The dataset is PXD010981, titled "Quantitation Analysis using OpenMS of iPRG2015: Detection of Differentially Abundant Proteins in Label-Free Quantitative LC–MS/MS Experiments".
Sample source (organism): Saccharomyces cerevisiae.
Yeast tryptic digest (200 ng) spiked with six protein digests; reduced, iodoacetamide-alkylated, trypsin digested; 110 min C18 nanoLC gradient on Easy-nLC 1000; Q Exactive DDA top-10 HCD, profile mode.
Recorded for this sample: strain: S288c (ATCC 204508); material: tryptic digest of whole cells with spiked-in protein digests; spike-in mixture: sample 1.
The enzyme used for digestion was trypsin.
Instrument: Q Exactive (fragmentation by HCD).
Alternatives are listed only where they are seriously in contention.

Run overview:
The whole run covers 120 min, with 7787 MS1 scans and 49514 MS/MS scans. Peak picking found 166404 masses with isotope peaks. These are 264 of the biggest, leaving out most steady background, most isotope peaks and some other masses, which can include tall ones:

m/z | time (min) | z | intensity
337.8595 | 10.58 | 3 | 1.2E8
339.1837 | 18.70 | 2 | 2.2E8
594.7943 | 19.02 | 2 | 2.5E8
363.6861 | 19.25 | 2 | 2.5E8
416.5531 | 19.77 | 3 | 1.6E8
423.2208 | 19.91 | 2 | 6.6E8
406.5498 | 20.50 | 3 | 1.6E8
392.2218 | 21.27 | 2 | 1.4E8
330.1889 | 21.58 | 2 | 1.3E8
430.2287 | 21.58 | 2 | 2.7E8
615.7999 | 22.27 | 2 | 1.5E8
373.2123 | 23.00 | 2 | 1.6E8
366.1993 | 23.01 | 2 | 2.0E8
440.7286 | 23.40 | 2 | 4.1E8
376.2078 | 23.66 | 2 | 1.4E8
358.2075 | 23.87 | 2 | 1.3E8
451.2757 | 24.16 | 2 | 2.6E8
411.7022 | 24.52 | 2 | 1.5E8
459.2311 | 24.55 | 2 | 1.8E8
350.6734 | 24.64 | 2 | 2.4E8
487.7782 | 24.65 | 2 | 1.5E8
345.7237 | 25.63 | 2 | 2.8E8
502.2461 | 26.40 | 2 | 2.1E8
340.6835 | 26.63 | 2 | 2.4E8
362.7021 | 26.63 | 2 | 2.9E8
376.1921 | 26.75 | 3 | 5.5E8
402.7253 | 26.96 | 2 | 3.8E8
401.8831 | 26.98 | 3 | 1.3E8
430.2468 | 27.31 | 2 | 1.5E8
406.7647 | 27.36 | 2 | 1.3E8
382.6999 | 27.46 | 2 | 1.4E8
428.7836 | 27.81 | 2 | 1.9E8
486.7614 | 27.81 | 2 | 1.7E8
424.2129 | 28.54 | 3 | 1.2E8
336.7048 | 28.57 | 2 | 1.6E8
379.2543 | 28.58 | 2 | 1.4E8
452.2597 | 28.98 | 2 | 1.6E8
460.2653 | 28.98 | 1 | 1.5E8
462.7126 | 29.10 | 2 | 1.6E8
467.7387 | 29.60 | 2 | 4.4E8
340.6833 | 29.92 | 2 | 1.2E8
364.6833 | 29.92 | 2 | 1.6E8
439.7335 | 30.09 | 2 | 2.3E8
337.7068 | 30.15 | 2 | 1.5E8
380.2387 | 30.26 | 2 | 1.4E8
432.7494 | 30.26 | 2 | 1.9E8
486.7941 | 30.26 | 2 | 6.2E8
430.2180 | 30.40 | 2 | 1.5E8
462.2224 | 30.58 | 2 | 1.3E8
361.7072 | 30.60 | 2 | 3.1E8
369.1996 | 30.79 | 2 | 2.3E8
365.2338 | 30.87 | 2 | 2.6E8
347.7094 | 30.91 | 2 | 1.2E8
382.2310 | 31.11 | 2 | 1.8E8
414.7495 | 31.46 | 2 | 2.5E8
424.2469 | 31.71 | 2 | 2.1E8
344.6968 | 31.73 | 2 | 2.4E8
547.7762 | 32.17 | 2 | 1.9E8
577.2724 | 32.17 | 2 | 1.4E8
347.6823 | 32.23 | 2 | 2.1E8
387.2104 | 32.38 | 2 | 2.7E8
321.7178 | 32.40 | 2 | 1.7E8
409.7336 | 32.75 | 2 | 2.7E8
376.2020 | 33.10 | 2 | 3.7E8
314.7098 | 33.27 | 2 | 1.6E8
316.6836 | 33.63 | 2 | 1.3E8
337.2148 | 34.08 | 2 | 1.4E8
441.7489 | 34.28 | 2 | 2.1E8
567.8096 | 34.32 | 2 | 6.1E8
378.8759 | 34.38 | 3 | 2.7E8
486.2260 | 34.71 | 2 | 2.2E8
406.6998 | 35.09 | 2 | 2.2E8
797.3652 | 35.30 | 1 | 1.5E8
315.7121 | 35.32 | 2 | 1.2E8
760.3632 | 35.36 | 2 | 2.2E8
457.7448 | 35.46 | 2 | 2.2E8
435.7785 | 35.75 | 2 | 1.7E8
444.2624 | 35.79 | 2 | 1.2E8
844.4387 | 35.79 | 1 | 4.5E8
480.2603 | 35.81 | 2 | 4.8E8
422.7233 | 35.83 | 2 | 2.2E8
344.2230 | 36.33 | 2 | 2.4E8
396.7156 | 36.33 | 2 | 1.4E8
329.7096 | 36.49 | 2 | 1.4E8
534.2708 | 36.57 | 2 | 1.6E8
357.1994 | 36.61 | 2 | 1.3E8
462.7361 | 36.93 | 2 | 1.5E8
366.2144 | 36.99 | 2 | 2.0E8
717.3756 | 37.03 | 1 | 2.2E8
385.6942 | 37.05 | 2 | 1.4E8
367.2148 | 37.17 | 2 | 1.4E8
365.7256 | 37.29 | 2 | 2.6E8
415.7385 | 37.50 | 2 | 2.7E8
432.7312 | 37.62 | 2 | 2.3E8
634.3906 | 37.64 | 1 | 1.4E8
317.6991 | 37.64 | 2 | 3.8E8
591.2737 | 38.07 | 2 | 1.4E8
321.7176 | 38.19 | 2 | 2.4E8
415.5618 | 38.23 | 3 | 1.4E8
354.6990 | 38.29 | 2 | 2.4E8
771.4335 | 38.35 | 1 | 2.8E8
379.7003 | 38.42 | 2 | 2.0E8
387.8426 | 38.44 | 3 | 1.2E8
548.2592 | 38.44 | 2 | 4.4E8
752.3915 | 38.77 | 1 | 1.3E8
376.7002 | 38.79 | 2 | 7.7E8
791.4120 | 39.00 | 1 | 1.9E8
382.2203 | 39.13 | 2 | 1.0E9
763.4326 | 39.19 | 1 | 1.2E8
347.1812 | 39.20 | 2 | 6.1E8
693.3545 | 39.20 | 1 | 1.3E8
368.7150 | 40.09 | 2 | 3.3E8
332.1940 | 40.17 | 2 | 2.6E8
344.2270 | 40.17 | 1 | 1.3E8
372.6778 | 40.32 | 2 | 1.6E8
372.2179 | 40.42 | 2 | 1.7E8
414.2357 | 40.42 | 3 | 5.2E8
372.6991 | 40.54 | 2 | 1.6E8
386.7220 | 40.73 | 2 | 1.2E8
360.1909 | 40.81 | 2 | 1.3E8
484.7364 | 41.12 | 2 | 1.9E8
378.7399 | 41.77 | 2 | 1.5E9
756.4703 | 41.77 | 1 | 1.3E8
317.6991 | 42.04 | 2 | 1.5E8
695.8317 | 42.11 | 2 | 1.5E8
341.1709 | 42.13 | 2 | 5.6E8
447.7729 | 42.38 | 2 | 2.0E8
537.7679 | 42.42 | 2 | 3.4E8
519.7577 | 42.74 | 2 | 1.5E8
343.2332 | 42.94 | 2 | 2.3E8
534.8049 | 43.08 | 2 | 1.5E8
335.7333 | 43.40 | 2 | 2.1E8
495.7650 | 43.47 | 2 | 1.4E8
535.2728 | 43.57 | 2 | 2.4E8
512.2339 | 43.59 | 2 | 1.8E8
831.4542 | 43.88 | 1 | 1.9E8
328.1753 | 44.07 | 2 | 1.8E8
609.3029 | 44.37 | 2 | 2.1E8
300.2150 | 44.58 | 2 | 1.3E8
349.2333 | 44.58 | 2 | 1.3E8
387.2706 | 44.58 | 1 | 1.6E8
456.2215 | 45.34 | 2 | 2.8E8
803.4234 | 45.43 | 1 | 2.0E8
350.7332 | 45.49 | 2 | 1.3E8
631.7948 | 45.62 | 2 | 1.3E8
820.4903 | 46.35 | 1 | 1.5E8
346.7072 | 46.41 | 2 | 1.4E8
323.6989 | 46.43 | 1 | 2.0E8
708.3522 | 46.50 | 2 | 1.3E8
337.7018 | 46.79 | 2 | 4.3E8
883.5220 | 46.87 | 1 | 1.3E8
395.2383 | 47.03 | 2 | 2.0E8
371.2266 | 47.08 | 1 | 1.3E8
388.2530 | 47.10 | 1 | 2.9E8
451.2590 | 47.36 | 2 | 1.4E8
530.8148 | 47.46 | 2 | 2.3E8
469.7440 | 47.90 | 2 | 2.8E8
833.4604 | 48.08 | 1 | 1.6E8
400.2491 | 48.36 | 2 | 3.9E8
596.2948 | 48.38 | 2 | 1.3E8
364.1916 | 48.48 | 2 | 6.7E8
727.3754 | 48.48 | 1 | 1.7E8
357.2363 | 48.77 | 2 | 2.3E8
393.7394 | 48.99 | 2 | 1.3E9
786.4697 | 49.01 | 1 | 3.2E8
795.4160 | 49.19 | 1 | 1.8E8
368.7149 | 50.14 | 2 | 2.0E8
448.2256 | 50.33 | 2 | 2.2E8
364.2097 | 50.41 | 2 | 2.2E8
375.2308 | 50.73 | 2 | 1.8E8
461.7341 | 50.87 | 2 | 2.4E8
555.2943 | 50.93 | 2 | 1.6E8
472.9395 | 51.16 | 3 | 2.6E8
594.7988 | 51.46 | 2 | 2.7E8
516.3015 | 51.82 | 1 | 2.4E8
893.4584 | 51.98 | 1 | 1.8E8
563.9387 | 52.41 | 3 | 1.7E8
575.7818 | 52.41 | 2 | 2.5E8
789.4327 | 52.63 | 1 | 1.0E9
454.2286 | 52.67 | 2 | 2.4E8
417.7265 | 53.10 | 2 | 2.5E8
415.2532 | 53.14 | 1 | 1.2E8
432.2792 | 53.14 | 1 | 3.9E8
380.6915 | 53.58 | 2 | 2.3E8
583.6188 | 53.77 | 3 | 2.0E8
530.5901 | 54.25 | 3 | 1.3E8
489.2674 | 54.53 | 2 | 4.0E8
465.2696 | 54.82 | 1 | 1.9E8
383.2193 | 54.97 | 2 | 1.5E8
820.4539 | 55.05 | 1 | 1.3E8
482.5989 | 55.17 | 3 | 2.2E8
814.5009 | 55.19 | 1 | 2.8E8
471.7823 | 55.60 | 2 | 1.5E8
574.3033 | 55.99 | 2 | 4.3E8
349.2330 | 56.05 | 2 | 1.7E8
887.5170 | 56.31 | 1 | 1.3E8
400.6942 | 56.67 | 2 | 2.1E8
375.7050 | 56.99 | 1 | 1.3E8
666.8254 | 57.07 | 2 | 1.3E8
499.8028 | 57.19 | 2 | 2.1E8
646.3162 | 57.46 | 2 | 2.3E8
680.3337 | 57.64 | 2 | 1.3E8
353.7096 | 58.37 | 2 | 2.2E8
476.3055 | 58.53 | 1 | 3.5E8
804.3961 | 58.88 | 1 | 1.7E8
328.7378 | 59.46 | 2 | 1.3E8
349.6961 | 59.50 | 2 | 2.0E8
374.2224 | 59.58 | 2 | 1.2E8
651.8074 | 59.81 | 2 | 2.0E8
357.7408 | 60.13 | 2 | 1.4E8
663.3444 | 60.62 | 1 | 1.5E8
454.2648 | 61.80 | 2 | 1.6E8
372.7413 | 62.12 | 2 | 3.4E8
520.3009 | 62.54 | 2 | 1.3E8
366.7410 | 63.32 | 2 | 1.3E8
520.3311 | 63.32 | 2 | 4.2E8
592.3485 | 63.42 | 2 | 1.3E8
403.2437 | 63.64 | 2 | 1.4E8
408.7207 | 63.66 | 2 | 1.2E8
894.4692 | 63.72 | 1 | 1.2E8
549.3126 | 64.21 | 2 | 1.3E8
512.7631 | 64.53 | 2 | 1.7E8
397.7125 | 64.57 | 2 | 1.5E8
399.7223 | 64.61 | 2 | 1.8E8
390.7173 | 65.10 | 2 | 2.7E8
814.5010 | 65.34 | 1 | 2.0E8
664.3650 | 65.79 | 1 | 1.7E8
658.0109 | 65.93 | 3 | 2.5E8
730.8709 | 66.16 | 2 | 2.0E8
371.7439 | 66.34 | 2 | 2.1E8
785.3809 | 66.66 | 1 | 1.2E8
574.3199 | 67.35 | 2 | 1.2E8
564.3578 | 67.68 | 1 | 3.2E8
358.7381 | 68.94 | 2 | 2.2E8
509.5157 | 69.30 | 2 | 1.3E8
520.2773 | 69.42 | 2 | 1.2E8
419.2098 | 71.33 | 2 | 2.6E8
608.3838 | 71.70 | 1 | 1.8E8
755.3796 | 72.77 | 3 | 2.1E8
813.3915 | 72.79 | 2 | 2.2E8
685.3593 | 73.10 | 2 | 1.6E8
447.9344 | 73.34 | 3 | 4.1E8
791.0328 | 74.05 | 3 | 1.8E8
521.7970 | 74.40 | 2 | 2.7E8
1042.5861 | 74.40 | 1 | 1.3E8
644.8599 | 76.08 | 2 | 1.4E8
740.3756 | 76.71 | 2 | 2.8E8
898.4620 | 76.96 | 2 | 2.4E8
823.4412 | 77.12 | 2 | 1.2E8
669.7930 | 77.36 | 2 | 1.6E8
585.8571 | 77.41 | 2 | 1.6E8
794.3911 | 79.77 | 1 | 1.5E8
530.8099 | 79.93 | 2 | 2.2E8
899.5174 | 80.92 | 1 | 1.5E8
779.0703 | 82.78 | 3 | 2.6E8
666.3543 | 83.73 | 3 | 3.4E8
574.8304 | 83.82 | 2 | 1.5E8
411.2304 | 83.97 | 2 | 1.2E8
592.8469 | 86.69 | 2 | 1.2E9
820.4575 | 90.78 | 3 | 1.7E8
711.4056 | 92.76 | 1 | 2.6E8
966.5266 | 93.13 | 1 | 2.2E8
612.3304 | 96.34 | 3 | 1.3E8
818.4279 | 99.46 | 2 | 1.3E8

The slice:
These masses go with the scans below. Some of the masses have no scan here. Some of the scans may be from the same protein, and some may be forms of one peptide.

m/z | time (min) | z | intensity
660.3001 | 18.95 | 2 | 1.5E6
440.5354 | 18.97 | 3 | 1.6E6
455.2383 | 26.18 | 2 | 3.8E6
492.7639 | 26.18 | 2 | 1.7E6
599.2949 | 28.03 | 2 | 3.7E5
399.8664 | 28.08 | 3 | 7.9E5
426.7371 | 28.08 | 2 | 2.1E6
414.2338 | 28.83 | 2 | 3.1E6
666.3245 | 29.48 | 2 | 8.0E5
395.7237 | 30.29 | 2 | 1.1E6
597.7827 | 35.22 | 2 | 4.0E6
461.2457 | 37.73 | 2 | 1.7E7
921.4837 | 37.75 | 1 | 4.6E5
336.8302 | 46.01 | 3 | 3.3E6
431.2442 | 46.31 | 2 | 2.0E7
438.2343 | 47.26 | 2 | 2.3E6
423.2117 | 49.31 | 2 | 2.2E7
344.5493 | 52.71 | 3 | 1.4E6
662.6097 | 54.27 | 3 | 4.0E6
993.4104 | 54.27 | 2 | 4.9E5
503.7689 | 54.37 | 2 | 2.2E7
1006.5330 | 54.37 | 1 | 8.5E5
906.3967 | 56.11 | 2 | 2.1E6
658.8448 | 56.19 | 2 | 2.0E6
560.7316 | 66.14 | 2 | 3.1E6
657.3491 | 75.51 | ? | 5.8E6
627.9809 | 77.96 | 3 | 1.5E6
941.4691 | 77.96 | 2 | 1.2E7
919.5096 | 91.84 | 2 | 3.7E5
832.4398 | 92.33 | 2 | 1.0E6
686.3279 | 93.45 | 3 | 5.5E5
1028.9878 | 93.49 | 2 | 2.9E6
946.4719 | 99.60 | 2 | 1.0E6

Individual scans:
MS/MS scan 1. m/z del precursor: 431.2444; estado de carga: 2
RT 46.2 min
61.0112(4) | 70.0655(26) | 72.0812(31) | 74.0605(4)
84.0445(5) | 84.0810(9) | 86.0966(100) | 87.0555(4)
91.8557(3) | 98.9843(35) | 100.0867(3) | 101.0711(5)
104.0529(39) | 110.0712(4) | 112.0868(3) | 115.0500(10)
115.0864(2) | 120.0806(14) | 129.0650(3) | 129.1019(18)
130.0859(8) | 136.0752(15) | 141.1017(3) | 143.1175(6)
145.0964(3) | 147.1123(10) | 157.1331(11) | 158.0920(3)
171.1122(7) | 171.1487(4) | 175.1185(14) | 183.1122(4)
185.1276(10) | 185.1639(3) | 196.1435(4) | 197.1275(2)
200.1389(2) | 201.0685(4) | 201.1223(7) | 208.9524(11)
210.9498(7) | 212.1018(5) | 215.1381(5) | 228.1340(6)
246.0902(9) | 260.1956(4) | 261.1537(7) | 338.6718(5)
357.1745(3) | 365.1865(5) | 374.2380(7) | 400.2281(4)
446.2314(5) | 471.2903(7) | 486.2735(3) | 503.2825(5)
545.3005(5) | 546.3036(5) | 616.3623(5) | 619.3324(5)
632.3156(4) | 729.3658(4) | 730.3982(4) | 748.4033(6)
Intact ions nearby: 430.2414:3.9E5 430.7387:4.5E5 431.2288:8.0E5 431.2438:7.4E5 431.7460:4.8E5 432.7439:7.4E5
Peaks accounted for:
147.1123: y1
260.1956: y2
374.2380: y3
471.2903: y4
748.4033: y7
171.1122: b2
228.1340: b3
129.1019: y1-H2O
130.0859: y1-NH3
143.1175: a2
200.1389: a3
70.0655: imm(P)
84.0810: imm(K-NH3)
86.0966: imm(L/I)
87.0555: imm(N)
136.0752: imm(Y)
Putative peptide: LGGYPNIK - firm, 98%
From: Putative zinc metalloproteinase YIL108W (YIL108W, P40483)

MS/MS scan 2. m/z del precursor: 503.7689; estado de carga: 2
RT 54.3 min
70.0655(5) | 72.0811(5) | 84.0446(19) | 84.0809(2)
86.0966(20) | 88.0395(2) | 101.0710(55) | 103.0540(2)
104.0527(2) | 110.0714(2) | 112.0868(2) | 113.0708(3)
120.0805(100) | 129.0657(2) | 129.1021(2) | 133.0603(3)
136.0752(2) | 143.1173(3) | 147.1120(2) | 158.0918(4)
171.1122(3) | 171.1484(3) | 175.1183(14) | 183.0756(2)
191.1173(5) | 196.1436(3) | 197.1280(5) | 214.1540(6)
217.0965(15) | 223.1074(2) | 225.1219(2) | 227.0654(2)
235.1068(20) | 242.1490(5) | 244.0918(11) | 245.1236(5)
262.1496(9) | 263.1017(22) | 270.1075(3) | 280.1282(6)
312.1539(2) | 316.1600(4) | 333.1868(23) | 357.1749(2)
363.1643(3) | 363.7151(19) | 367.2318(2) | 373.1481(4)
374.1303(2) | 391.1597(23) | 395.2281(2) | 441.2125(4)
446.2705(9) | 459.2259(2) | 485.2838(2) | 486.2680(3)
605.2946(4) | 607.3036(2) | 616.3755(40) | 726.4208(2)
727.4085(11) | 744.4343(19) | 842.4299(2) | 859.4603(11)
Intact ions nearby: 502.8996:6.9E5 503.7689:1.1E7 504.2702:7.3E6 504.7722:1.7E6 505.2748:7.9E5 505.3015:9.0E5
Peaks accounted for:
175.1183: y1
262.1496: y2
333.1868: y3
446.2705: y4
616.3755: y6
744.4343: y7
859.4603: y8
263.1017: b2
391.1597: b3
158.0918: y1-NH3
245.1236: y2-NH3
316.1600: y3-NH3
485.2838: y5-H2O
486.2680: y5-NH3
726.4208: y7-H2O
727.4085: y7-NH3
363.7151: y7-H2O(2+)
842.4299: y8-NH3
373.1481: b3-H2O
374.1303: b3-NH3
235.1068: a2
363.1643: a3
143.1173: int LG-CO
171.1122: int LG
214.1540: int QL-CO
242.1490: int QL
244.0918: int DQ
357.1749: int DQL
84.0446: imm(Q-NH3)
86.0966: imm(L/I)
88.0395: imm(D)
101.0710: imm(Q)
112.0868: imm(R-NH3)
120.0805: imm(F)
Putative peptide: FDQLGLASR - firm, 99%
From: Clathrin heavy chain (CHC1, P22137)

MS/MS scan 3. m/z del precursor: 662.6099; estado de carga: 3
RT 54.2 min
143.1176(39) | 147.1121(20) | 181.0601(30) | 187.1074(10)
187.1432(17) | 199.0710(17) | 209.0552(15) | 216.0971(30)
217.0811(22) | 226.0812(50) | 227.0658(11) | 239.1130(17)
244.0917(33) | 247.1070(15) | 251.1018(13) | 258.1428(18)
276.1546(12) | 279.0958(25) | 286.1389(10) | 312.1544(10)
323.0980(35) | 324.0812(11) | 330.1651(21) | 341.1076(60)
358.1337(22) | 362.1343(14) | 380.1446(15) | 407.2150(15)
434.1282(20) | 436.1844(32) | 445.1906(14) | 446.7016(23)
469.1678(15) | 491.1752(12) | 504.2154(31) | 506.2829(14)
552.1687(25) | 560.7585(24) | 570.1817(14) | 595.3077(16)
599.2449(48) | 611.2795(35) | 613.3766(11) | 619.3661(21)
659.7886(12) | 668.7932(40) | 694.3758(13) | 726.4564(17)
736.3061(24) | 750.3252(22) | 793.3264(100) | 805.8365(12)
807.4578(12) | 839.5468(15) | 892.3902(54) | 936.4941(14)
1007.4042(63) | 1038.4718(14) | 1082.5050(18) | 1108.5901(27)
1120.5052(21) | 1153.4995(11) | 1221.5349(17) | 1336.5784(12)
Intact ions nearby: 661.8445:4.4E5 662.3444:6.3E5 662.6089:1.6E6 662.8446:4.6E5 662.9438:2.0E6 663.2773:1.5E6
Peaks accounted for:
147.1121: y1
276.1546: y2
436.1844: y3
599.2449: y4
736.3061: y5
793.3264: y6
892.3902: y7
446.7016: y7(2+)
504.2154: y8(2+)
1120.5052: y9
560.7585: y9(2+)
611.2795: y10(2+)
1336.5784: y11
668.7932: y11(2+)
750.3252: y12(2+)
244.0917: b2
258.1428: y2-H2O
659.7886: y11-H2O(2+)
805.8365: y13-NH3(2+)
226.0812: b2-H2O
227.0658: b2-NH3
341.1076: b3-H2O
469.1678: b4-H2O
216.0971: a2
199.0710: int DT-H2O
217.0811: int DT
251.1018: int YD-CO
279.0958: int YD
312.1544: int DTL-H2O
330.1651: int DTL
358.1337: int NDQ
362.1343: int YDT-H2O
380.1446: int YDT
445.1906: int DTLD
Putative peptide: ENDQYDTLDVGHYC[Carbamidomethyl]EK - firm, 99%
From: Clathrin heavy chain (CHC1, P22137)

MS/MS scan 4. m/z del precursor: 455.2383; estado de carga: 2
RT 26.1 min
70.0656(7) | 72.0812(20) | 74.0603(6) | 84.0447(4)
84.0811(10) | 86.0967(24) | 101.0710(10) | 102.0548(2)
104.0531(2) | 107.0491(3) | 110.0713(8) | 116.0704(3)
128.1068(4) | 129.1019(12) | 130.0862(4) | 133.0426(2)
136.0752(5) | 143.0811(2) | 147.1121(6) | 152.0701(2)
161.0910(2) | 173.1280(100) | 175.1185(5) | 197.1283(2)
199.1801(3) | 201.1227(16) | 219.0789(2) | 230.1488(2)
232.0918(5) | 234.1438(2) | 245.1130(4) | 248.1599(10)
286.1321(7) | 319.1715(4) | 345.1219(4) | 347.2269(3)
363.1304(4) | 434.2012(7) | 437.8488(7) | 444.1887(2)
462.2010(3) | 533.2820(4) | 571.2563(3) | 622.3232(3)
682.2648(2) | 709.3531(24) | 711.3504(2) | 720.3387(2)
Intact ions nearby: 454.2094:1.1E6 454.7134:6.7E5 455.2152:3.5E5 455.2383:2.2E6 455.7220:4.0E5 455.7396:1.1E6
Peaks accounted for:
147.1121: y1
248.1599: y2
347.2269: y3
622.3232: y6
709.3531: y7
201.1227: b2
129.1019: y1-H2O
130.0862: y1-NH3
230.1488: y2-H2O
74.0603: a1
173.1280: a2
219.0789: int SM
232.0918: int SGS
363.1304: int SGSM
72.0812: imm(V)
84.0811: imm(K-NH3)
104.0531: imm(M)
Putative peptide: TVSGSMVTK - firm, 99%
From: Ubiquitin carboxyl-terminal hydrolase 3 (UBP3, Q01477)

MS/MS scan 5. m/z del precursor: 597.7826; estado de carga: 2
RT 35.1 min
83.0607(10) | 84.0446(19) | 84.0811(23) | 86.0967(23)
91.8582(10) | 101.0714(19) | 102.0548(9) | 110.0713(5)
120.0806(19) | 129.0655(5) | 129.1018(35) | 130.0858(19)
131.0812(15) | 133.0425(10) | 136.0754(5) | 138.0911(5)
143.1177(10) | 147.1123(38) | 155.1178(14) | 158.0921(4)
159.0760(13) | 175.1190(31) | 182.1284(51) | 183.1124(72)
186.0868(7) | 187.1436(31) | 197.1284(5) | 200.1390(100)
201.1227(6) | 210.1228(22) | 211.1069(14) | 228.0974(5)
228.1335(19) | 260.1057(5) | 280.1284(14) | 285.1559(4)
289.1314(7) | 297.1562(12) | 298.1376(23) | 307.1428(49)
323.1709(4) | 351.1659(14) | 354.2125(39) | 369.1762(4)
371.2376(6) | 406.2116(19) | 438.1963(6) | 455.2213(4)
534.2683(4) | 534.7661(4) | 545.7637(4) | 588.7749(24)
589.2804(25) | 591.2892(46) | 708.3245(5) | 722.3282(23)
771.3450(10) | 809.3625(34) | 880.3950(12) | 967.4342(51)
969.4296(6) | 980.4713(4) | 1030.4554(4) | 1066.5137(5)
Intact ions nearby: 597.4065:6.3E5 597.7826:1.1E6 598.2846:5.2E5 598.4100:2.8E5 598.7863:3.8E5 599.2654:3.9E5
Peaks accounted for:
147.1123: y1
307.1428: y2
406.2116: y3
534.2683: y4
591.2892: y5
722.3282: y6
809.3625: y7
880.3950: y8
967.4342: y9
228.1335: b2
129.1018: y1-H2O
130.0858: y1-NH3
289.1314: y2-H2O
210.1228: b2-H2O
211.1069: b2-NH3
297.1562: b3-H2O
298.1376: b3-NH3
369.1762: b4-NH3
455.2213: b5-H2O
771.3450: b8-H2O
101.0714: a1
200.1390: a2
588.7749: precursor-H2O(2+)
131.0812: int SA-CO
158.0921: int GQ-CO
159.0760: int SA
186.0868: int GQ
260.1057: int VC[Carbamidomethyl]
285.1559: int GQV
84.0446: imm(Q-NH3)
84.0811: imm(K-NH3)
133.0425: imm(C(cam))
589.2804: precursor-H2O(2+) M+1
Putative peptide: QVSASMGQVC[Carbamidomethyl]K - firm, 99%
From: Vacuolar protein-sorting-associated protein 46 (DID2, P69771)

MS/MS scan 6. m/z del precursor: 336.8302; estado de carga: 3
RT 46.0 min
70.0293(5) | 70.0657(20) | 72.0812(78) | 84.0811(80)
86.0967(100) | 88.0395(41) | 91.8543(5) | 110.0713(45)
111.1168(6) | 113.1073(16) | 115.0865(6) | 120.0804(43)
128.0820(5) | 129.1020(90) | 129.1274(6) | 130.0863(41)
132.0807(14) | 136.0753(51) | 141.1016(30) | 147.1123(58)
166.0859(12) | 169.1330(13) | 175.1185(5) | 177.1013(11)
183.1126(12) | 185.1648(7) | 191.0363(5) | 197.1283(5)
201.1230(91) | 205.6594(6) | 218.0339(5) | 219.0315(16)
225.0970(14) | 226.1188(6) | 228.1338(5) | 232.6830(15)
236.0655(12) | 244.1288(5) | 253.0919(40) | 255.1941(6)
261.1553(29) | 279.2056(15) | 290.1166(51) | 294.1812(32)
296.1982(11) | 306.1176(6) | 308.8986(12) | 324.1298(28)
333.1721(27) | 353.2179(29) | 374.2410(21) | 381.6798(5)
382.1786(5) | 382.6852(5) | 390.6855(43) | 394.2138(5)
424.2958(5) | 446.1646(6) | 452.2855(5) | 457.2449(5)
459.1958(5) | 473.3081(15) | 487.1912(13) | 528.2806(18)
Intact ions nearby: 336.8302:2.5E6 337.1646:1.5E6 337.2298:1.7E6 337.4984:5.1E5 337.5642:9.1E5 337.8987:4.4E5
Peaks accounted for:
147.1123: y1
294.1812: y2
457.2449: y3
528.2806: y4
333.1721: y5(2+)
390.6855: y6(2+)
129.1020: y1-H2O
130.0863: y1-NH3
381.6798: y6-H2O(2+)
382.1786: y6-NH3(2+)
88.0395: a1
201.1230: a2
225.0970: int DH-CO
253.0919: int DH
324.1298: int DHA
487.1912: int DHAY
84.0811: imm(K-NH3)
86.0967: imm(L/I)
110.0713: imm(H)
120.0804: imm(F)
136.0753: imm(Y)
Putative peptide: DLDHAYFK - firm, 99%
From: Clathrin heavy chain (CHC1, P22137)

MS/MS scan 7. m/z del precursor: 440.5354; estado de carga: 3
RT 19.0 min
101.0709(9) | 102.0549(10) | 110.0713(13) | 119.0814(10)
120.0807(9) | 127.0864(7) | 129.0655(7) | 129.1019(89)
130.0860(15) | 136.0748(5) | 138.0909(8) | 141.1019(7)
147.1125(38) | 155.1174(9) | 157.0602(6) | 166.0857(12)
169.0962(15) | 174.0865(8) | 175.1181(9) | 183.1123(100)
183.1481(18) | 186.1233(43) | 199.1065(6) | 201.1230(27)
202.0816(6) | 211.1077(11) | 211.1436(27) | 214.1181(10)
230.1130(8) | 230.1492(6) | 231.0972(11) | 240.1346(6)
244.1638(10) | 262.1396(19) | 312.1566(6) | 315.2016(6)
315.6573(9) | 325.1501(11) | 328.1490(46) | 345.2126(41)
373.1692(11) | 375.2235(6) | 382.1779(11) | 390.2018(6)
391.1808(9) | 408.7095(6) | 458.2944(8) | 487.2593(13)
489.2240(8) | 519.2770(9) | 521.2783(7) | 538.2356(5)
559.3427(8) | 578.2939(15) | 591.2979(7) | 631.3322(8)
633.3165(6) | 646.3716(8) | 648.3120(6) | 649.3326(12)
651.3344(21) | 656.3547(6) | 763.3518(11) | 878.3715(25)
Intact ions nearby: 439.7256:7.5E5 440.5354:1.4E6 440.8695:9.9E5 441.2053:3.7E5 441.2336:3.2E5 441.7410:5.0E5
Peaks accounted for:
147.1125: y1
262.1396: y2
391.1808: y3
519.2770: y4
763.3518: y6
382.1779: y6(2+)
878.3715: y7
489.2240: y8(2+)
129.1019: y1-H2O
130.0860: y1-NH3
373.1692: y3-H2O
315.6573: y5-H2O(2+)
211.1077: b2-H2O
325.1501: b3-H2O
102.0549: a1
201.1230: a2
Putative peptide: EVNVDDEKEDK - firm, 99%
From: Vacuolar protein-sorting-associated protein 46 (DID2, P69771)

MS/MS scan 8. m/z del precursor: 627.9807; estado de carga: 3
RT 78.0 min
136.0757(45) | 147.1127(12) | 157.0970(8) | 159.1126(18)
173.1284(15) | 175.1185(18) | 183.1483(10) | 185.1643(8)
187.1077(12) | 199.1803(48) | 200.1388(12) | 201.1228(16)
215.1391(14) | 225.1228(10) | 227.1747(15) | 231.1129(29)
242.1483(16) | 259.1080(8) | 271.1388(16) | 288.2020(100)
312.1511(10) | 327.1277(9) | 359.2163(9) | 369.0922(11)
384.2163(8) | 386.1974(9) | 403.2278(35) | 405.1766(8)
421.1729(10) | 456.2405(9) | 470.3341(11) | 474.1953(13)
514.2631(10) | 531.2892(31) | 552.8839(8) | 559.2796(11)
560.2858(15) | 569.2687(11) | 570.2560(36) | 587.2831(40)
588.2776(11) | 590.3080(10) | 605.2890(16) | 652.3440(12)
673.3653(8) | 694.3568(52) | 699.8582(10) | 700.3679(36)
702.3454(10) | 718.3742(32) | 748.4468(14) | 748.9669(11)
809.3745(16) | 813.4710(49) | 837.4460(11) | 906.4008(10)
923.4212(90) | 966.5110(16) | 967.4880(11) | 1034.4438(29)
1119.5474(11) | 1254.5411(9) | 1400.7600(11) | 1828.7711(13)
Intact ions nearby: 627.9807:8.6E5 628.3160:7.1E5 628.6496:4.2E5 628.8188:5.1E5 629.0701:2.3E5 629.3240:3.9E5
Peaks accounted for:
147.1127: y1
403.2278: y4
531.2892: y5
694.3568: y6
809.3745: y7
923.4212: y8
405.1766: b3
605.2890: b5
718.3742: b6
200.1388: y2-H2O
201.1228: y2-NH3
386.1974: y4-NH3
514.2631: y5-NH3
906.4008: y8-NH3
1034.4438: y9-NH3
259.1080: b2-NH3
474.1953: b4-H2O
587.2831: b5-H2O
588.2776: b5-NH3
700.3679: b6-H2O
199.1803: int LL-CO
227.1747: int LL
242.1483: int LQ
136.0757: imm(Y)
Putative peptide: QFESLLLQNDYQNAAK - firm, 99%
From: Clathrin heavy chain (CHC1, P22137)

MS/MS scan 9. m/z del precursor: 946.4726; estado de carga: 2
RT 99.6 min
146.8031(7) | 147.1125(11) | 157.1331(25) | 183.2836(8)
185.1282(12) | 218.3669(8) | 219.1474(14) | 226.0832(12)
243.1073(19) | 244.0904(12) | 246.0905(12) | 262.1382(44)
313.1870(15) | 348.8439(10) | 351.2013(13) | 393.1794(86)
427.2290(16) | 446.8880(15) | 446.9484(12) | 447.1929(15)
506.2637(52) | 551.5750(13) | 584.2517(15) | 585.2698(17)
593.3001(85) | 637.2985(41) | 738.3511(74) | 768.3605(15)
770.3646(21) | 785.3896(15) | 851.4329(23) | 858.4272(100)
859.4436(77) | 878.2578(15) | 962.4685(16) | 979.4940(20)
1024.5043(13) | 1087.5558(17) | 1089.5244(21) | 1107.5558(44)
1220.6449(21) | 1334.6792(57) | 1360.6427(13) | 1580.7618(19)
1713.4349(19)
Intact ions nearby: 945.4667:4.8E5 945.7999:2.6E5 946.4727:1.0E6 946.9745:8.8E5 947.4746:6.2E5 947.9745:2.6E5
Peaks accounted for:
147.1125: y1
262.1382: y2
393.1794: y3
506.2637: y4
637.2985: y5
738.3511: y6
851.4329: y7
979.4940: y8
1107.5558: y9
1220.6449: y10
1334.6792: y11
185.1282: b2
313.1870: b3
427.2290: b4
785.3896: b7
962.4685: y8-NH3
157.1331: a2
243.1073: int QN
246.0905: int NM
Putative peptide: ALQNMNLQQITMIMDK - firm, 99%
From: Vacuolar protein-sorting-associated protein 46 (DID2, P69771)

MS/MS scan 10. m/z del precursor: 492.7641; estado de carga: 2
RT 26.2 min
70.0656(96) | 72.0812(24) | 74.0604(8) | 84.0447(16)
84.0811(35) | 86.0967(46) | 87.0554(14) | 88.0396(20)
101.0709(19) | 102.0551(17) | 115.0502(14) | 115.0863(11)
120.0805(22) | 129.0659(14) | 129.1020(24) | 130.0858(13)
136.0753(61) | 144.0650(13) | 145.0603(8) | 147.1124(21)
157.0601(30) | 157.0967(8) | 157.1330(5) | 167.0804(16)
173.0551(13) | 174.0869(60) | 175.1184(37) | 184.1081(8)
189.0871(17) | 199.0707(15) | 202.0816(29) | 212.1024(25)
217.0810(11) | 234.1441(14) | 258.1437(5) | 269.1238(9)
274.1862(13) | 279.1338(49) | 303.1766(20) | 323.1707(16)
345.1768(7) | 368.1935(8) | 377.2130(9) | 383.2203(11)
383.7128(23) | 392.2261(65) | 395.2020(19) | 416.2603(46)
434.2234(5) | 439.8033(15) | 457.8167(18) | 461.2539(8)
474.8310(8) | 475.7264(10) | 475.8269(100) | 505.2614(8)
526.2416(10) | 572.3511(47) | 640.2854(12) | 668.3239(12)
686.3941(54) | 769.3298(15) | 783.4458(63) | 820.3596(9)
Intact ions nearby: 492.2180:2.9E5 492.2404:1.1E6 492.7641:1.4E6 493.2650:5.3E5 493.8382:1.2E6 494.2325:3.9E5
Peaks accounted for:
175.1184: y1
303.1766: y2
416.2603: y3
572.3511: y5
686.3941: y6
783.4458: y7
392.2261: y7(2+)
202.0816: b2
383.7128: y7-NH3(2+)
87.0554: a1
174.0869: a2
129.1020: int GV-CO
157.0967: int GV
184.1081: int PN-CO
212.1024: int PN
269.1238: int PNG
368.1935: int PNGV
70.0656: imm(P)
72.0812: imm(V)
84.0447: imm(Q-NH3)
86.0967: imm(L/I)
101.0709: imm(Q)
Putative peptide: NSPNGVIQR - firm, 99%
From: Small ribosomal subunit protein bS1m (MRP51, Q02950)

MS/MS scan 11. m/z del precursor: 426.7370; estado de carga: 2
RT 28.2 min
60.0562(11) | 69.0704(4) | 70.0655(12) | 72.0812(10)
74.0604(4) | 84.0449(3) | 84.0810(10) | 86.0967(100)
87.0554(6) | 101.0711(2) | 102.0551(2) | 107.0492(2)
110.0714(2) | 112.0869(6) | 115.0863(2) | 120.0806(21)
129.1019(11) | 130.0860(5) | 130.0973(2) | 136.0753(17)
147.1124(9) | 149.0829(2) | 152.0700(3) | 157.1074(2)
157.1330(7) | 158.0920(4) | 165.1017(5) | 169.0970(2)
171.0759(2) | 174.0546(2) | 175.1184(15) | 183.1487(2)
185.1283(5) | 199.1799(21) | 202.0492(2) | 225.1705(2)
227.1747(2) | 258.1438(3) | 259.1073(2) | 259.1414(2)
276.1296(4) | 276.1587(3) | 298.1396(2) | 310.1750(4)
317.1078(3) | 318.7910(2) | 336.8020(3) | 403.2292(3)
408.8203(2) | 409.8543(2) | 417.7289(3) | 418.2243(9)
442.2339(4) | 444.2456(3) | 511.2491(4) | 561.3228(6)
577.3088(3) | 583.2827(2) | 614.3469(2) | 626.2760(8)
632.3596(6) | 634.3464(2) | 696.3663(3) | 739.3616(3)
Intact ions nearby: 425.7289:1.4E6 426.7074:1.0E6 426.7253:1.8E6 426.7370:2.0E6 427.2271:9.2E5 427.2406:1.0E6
Peaks accounted for: nothing assigned
Putative peptide: no peptide assigned

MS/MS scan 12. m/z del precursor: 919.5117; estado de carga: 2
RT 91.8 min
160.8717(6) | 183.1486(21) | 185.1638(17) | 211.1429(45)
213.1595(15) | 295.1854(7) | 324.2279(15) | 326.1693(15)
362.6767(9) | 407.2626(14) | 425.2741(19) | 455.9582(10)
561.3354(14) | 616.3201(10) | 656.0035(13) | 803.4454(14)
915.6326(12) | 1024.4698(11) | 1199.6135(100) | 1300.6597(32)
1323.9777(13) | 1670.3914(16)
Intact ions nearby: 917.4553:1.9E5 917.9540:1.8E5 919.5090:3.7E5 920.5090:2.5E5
Peaks accounted for:
803.4454: y7
1199.6135: y11
1300.6597: y12
425.2741: b4
407.2626: b4-H2O
183.1486: int PL-CO
211.1429: int PL
324.2279: int PLL
Putative peptide: LTPLLTPPSDLTAEELK - good, 90%
From: Phospholipase D1 (SPO14, P36126)

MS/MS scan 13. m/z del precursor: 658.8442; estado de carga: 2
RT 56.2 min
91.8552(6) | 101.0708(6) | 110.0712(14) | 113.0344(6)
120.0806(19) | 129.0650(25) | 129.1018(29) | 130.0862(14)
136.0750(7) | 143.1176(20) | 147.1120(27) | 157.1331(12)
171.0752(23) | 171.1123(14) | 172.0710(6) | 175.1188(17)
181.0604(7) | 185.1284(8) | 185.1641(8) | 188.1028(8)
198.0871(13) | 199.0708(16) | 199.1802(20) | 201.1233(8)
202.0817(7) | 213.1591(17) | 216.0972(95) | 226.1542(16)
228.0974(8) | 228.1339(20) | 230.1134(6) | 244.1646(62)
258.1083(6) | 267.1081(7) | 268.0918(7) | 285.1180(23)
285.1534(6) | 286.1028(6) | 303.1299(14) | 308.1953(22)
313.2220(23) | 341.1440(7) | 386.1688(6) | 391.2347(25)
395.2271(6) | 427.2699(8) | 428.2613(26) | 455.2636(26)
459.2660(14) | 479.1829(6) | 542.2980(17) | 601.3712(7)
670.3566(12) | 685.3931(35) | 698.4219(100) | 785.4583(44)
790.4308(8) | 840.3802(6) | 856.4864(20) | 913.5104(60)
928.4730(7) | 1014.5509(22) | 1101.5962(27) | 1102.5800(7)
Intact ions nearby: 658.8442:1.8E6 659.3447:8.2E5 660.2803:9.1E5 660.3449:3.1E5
Peaks accounted for:
147.1120: y1
244.1646: y2
391.2347: y3
601.3712: y5
698.4219: y6
785.4583: y7
856.4864: y8
913.5104: y9
1014.5509: y10
1101.5962: y11
216.0972: b2
303.1299: b3
129.1018: y1-H2O
130.0862: y1-NH3
226.1542: y2-H2O
542.2980: y11-H2O(2+)
198.0871: b2-H2O
199.0708: b2-NH3
285.1180: b3-H2O
286.1028: b3-NH3
386.1688: b4-H2O
188.1028: a2
101.0708: int GA-CO
129.0650: int GA
202.0817: int NS
230.1134: int TGA
308.1953: int PPI
395.2271: int SPPI
455.2636: int PPIF
120.0806: imm(F)
Putative peptide: TNSTGASPPIFPK - firm, 99%
From: Putative zinc metalloproteinase YIL108W (YIL108W, P40483)

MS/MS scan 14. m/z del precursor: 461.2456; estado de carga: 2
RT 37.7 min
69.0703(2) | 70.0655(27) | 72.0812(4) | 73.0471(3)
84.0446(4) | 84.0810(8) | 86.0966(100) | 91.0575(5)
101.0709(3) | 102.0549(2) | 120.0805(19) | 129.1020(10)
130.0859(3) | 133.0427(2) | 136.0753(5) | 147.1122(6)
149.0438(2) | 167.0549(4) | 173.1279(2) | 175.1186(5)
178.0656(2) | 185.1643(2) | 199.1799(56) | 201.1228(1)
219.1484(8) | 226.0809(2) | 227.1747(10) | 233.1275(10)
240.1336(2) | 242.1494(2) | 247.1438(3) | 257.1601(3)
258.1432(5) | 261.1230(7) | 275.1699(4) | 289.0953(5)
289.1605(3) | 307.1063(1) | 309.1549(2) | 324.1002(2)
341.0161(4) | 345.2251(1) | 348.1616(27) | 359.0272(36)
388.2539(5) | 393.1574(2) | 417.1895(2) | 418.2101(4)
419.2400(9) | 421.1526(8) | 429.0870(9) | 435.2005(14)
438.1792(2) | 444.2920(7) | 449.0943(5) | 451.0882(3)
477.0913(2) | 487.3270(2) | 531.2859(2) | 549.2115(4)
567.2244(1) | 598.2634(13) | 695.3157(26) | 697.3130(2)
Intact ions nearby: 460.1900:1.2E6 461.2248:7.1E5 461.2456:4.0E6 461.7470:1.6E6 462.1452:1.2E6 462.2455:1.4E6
Peaks accounted for:
147.1122: y1
275.1699: y2
435.2005: y3
598.2634: y4
695.3157: y5
348.1616: y5(2+)
227.1747: b2
129.1020: y1-H2O
130.0859: y1-NH3
257.1601: y2-H2O
258.1432: y2-NH3
417.1895: y3-H2O
199.1799: a2
233.1275: int PY-CO
261.1230: int PY
289.0953: int C[Carbamidomethyl]Q
324.1002: int YC[Carbamidomethyl]
421.1526: int PYC[Carbamidomethyl]
549.2115: int PYC[Carbamidomethyl]Q
70.0655: imm(P)
84.0446: imm(Q-NH3)
84.0810: imm(K-NH3)
86.0966: imm(L/I)
101.0709: imm(Q)
133.0427: imm(C(cam))
136.0753: imm(Y)
Putative peptide: IIPYC[Carbamidomethyl]QK - firm, 99%
From: Clathrin heavy chain (CHC1, P22137)

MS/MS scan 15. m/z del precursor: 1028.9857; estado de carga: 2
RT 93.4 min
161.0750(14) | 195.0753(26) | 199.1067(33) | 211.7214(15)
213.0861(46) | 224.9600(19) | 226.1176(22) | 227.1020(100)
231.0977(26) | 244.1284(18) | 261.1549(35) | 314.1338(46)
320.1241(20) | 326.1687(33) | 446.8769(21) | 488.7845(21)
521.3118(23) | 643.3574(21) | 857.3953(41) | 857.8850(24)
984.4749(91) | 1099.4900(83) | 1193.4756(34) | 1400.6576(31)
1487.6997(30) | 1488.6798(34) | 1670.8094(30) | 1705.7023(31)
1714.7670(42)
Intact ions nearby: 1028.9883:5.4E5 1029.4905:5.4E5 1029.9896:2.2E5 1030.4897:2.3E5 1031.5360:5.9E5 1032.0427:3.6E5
Peaks accounted for:
261.1549: y2
521.3118: y4
984.4749: y8
1099.4900: y9
1400.6576: y12
1487.6997: y13
857.3953: y15(2+)
231.0977: b2
244.1284: y2-NH3
213.0861: b2-H2O
326.1687: b3-H2O
199.1067: int PE-CO
227.1020: int PE
314.1338: int PES
Putative peptide: ETLPESTSLDSFNDFLNK - good, 90%
From: Mitochondrial acidic protein MAM33 (MAM33, P40513)

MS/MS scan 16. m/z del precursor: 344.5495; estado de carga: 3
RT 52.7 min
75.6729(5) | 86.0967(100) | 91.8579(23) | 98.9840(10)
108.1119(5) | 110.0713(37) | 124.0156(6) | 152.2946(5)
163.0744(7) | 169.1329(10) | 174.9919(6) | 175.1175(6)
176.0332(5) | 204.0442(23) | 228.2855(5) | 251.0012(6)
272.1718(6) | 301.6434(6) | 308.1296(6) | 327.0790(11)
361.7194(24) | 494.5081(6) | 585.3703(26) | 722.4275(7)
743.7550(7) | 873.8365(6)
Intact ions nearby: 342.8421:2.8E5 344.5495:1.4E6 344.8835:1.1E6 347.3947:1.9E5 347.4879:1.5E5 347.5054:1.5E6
Peaks accounted for:
175.1175: y1
272.1718: y2
585.3703: y5
722.4275: y6
361.7194: y6(2+)
86.0967: imm(L/I)
110.0713: imm(H)
Putative peptide: IPVHSIIPR - firm, 99%
From: Ubiquitin carboxyl-terminal hydrolase 3 (UBP3, Q01477)

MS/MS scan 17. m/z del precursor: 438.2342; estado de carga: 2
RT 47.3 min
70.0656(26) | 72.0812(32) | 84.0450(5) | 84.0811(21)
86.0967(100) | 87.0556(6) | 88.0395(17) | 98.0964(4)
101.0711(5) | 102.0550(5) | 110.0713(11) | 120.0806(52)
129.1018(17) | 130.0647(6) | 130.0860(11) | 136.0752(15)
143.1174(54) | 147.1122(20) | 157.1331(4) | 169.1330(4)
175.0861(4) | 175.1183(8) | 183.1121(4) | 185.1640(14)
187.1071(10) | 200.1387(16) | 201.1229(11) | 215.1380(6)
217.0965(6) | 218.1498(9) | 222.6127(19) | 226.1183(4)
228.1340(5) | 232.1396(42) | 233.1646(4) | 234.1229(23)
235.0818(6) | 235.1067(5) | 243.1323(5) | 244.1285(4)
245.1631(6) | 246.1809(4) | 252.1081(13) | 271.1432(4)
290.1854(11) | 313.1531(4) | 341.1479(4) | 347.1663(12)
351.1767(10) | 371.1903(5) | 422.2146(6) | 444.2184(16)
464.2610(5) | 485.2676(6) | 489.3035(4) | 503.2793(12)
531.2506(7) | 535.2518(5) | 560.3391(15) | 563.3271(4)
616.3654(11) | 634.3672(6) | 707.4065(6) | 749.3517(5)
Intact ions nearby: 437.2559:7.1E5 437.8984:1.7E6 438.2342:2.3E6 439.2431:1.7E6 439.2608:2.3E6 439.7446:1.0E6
Peaks accounted for:
147.1122: y1
535.2518: y4
228.1340: b2
129.1018: y1-H2O
130.0860: y1-NH3
244.1285: y2-H2O
87.0556: a1
200.1387: a2
84.0811: imm(K-NH3)
86.0967: imm(L/I)
88.0395: imm(D)
Putative peptide: NLILC[Carbamidomethyl]DK - good, 90%
From: mRNA-binding protein PUF2 (PUF2, Q12221)

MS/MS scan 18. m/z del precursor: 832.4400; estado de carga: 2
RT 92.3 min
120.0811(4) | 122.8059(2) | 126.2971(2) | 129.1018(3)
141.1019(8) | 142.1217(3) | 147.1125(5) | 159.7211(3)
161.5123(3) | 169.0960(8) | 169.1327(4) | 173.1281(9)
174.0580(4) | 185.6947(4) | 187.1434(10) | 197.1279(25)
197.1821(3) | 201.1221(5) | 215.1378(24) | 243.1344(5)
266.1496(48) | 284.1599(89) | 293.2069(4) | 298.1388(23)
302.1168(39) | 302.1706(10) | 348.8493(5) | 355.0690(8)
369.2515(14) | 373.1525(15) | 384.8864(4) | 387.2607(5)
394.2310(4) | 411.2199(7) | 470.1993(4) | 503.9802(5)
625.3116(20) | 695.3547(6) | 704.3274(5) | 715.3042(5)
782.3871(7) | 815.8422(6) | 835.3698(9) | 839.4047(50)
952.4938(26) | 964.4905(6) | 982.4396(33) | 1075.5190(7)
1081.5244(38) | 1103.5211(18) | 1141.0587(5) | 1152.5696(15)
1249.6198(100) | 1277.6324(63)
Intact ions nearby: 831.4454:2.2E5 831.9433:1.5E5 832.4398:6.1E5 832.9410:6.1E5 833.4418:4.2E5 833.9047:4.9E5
Peaks accounted for:
147.1125: y1
695.3547: y5
782.3871: y6
839.4047: y7
952.4938: y8
1081.5244: y9
1152.5696: y10
1249.6198: y11
625.3116: y11(2+)
215.1378: b2
302.1706: b3
129.1018: y1-H2O
197.1279: b2-H2O
284.1599: b3-H2O
187.1434: a2
141.1019: int PA-CO
169.0960: int PA
173.1281: int SL-CO
201.1221: int SL
243.1344: int EL
298.1388: int PAE
411.2199: int LPAE
120.0811: imm(F)
Putative peptide: LTSLPAELGSC[Carbamidomethyl]FQLK - firm, 99%
From: CCR4-Not complex 3'-5'-exoribonuclease subunit Ccr4 (CCR4, P31384)

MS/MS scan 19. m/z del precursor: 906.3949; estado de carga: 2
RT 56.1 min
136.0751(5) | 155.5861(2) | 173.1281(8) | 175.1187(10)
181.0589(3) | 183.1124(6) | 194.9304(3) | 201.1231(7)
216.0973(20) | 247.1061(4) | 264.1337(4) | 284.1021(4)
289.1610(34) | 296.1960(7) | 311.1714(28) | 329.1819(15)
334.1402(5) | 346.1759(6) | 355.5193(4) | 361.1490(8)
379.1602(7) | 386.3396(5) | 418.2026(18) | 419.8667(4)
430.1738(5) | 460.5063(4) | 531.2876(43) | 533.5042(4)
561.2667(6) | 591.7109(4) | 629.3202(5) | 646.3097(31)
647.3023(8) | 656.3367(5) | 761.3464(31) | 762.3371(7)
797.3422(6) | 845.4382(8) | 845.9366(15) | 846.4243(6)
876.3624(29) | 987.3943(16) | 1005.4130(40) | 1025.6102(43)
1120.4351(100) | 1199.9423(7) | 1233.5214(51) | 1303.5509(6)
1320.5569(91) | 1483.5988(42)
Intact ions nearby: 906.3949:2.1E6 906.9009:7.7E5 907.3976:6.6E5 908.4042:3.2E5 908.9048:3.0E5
Peaks accounted for:
175.1187: y1
289.1610: y2
418.2026: y3
531.2876: y4
646.3097: y5
761.3464: y6
876.3624: y7
1005.4130: y8
1120.4351: y9
1233.5214: y10
1320.5569: y11
1483.5988: y12
201.1231: b2
329.1819: b3
430.1738: y7-NH3(2+)
987.3943: y8-H2O
797.3422: y13-H2O(2+)
183.1124: b2-H2O
311.1714: b3-H2O
561.2667: b5-H2O
173.1281: a2
216.0973: int SQ
361.1490: int SQY-H2O
379.1602: int SQY
136.0751: imm(Y)
Putative peptide: LSQYSIDEDDDIENR - firm, 99%
From: CCR4-Not complex 3'-5'-exoribonuclease subunit Ccr4 (CCR4, P31384)

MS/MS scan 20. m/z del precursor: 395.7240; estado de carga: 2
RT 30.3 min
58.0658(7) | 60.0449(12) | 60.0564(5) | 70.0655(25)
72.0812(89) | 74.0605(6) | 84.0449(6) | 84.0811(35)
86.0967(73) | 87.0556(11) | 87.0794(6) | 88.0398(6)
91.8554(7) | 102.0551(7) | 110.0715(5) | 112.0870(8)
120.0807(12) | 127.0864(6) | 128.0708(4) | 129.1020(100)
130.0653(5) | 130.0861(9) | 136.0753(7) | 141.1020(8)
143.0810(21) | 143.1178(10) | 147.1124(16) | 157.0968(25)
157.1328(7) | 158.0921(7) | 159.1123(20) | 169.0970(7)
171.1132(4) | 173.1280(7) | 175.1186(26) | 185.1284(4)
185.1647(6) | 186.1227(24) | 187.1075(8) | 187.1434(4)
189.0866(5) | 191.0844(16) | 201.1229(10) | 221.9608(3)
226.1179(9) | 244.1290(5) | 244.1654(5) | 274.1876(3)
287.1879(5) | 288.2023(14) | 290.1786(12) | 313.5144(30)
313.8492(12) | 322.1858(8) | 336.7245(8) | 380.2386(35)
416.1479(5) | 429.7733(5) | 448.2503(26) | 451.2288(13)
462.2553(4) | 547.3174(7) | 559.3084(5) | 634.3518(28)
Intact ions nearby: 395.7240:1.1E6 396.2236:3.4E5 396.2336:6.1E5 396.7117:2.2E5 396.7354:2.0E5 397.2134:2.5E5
Peaks accounted for:
175.1186: y1
274.1876: y2
448.2503: y4
547.3174: y5
634.3518: y6
157.0968: b2
244.1290: b3
158.0921: y1-NH3
226.1179: b3-H2O
129.1020: a2
60.0449: imm(S)
72.0812: imm(V)
112.0870: imm(R-NH3)
Putative peptide: GVSVSSVR - firm, 99%
From: mRNA-binding protein PUF2 (PUF2, Q12221)

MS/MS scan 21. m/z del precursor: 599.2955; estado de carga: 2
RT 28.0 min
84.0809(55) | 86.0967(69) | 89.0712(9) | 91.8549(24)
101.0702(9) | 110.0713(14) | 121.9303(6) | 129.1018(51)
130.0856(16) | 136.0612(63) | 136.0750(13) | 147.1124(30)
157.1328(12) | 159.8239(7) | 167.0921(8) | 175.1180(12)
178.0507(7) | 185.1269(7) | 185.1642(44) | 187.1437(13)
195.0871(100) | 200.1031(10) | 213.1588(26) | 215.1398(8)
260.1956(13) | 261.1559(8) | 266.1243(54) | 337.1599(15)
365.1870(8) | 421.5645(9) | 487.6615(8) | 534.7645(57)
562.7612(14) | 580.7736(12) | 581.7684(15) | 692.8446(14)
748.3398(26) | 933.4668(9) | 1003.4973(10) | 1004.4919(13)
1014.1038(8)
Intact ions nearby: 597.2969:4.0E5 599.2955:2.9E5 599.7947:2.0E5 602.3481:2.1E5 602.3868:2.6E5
Peaks accounted for:
147.1124: y1
260.1956: y2
748.3398: y8
1003.4973: y11
195.0871: b2
266.1243: b3
337.1599: b4
129.1018: y1-H2O
130.0856: y1-NH3
167.0921: a2
84.0809: imm(K-NH3)
86.0967: imm(L/I)
110.0713: imm(H)
Putative peptide: GHAALGGGDDSIK - firm, 99%
From: Putative zinc metalloproteinase YIL108W (YIL108W, P40483)

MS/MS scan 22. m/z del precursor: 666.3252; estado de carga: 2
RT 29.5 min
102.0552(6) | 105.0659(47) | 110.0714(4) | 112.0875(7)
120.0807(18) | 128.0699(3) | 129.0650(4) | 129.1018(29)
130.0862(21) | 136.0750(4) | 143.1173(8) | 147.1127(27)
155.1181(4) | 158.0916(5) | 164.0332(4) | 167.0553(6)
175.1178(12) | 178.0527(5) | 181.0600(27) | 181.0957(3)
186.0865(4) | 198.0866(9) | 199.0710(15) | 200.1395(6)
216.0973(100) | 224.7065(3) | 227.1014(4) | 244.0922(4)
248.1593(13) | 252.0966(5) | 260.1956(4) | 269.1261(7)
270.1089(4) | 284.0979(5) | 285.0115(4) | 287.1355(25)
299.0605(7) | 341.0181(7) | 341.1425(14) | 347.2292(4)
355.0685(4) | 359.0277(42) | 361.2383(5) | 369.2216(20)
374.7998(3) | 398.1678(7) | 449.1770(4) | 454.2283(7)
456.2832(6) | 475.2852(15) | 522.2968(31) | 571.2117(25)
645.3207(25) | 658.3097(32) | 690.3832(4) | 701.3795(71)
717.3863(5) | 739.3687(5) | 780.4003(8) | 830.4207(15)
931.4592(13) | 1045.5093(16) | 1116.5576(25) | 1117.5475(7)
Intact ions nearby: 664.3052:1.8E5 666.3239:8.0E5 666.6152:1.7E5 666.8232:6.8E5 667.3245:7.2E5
Peaks accounted for:
147.1127: y1
248.1593: y2
361.2383: y3
475.2852: y4
701.3795: y6
830.4207: y7
931.4592: y8
1045.5093: y9
1116.5576: y10
216.0973: b2
287.1355: b3
129.1018: y1-H2O
130.0862: y1-NH3
198.0866: b2-H2O
199.0710: b2-NH3
269.1261: b3-H2O
270.1089: b3-NH3
158.0916: int AN-CO
186.0865: int AN
227.1014: int EP
244.0922: int EN
341.1425: int PEN
454.2283: int PENI
102.0552: imm(E)
Putative peptide: SQANTEPENITK - firm, 99%
From: Sister chromatid cohesion protein 1 (MCD1, Q12158)

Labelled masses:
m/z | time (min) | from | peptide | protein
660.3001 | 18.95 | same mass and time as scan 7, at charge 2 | EVNVDDEKEDK | DID2
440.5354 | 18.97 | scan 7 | EVNVDDEKEDK | DID2
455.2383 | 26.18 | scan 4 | TVSGSMVTK | UBP3
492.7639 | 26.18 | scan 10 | NSPNGVIQR | MRP51
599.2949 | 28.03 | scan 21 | GHAALGGGDDSIK | YIL108W
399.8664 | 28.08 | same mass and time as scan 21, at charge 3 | GHAALGGGDDSIK | YIL108W
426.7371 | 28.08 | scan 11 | not assigned | -
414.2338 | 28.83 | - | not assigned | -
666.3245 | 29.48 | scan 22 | SQANTEPENITK | MCD1
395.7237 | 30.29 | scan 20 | GVSVSSVR | PUF2
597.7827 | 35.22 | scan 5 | QVSASMGQVC[Carbamidomethyl]K | DID2
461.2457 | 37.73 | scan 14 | IIPYC[Carbamidomethyl]QK | CHC1
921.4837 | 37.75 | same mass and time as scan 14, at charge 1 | IIPYC[Carbamidomethyl]QK | CHC1
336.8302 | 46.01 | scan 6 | DLDHAYFK | CHC1
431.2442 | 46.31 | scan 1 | LGGYPNIK | YIL108W
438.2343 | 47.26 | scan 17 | NLILC[Carbamidomethyl]DK | PUF2
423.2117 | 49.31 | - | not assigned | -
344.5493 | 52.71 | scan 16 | IPVHSIIPR | UBP3
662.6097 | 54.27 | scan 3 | ENDQYDTLDVGHYC[Carbamidomethyl]EK | CHC1
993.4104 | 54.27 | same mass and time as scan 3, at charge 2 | ENDQYDTLDVGHYC[Carbamidomethyl]EK | CHC1
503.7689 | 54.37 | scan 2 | FDQLGLASR | CHC1
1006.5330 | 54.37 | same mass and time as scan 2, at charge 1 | FDQLGLASR | CHC1
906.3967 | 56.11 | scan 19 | LSQYSIDEDDDIENR | CCR4
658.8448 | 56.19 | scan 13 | TNSTGASPPIFPK | YIL108W
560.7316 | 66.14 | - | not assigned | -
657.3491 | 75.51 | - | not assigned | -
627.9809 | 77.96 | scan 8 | QFESLLLQNDYQNAAK | CHC1
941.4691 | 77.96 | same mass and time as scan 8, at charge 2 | QFESLLLQNDYQNAAK | CHC1
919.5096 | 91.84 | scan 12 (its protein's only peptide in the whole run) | LTPLLTPPSDLTAEELK | SPO14 (rests on one peptide)
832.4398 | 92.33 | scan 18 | LTSLPAELGSC[Carbamidomethyl]FQLK | CCR4
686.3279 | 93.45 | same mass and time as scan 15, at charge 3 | ETLPESTSLDSFNDFLNK | MAM33
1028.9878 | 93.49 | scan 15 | ETLPESTSLDSFNDFLNK | MAM33
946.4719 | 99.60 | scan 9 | ALQNMNLQQITMIMDK | DID2

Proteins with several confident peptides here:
- Scans 1, 13 and 21: 3 peptides of Putative zinc metalloproteinase YIL108W (YIL108W, P40483). These scans cover residues 249-261, 355-367 and 403-410 of its 696 residues.
- Scans 2, 3, 6, 8 and 14: 5 peptides of Clathrin heavy chain (CHC1, P22137). These scans cover residues 373-388, 505-511, 902-917, 1391-1398 and 1496-1504 of its 1653 residues.
- Scans 4 and 16: 2 peptides of Ubiquitin carboxyl-terminal hydrolase 3 (UBP3, Q01477). These scans cover residues 367-375 and 452-460 of its 912 residues.
- Scans 5, 7 and 9: 3 peptides of Vacuolar protein-sorting-associated protein 46 (DID2, P69771). These scans cover residues 91-101, 106-121 and 184-194 of its 204 residues.
- Scans 17 and 20: 2 peptides of mRNA-binding protein PUF2 (PUF2, Q12221). These scans cover residues 754-760 and 900-907 of its 1075 residues.
- Scans 18 and 19: 2 peptides of CCR4-Not complex 3'-5'-exoribonuclease subunit Ccr4 (CCR4, P31384). These scans cover residues 308-322 and 392-406 of its 837 residues.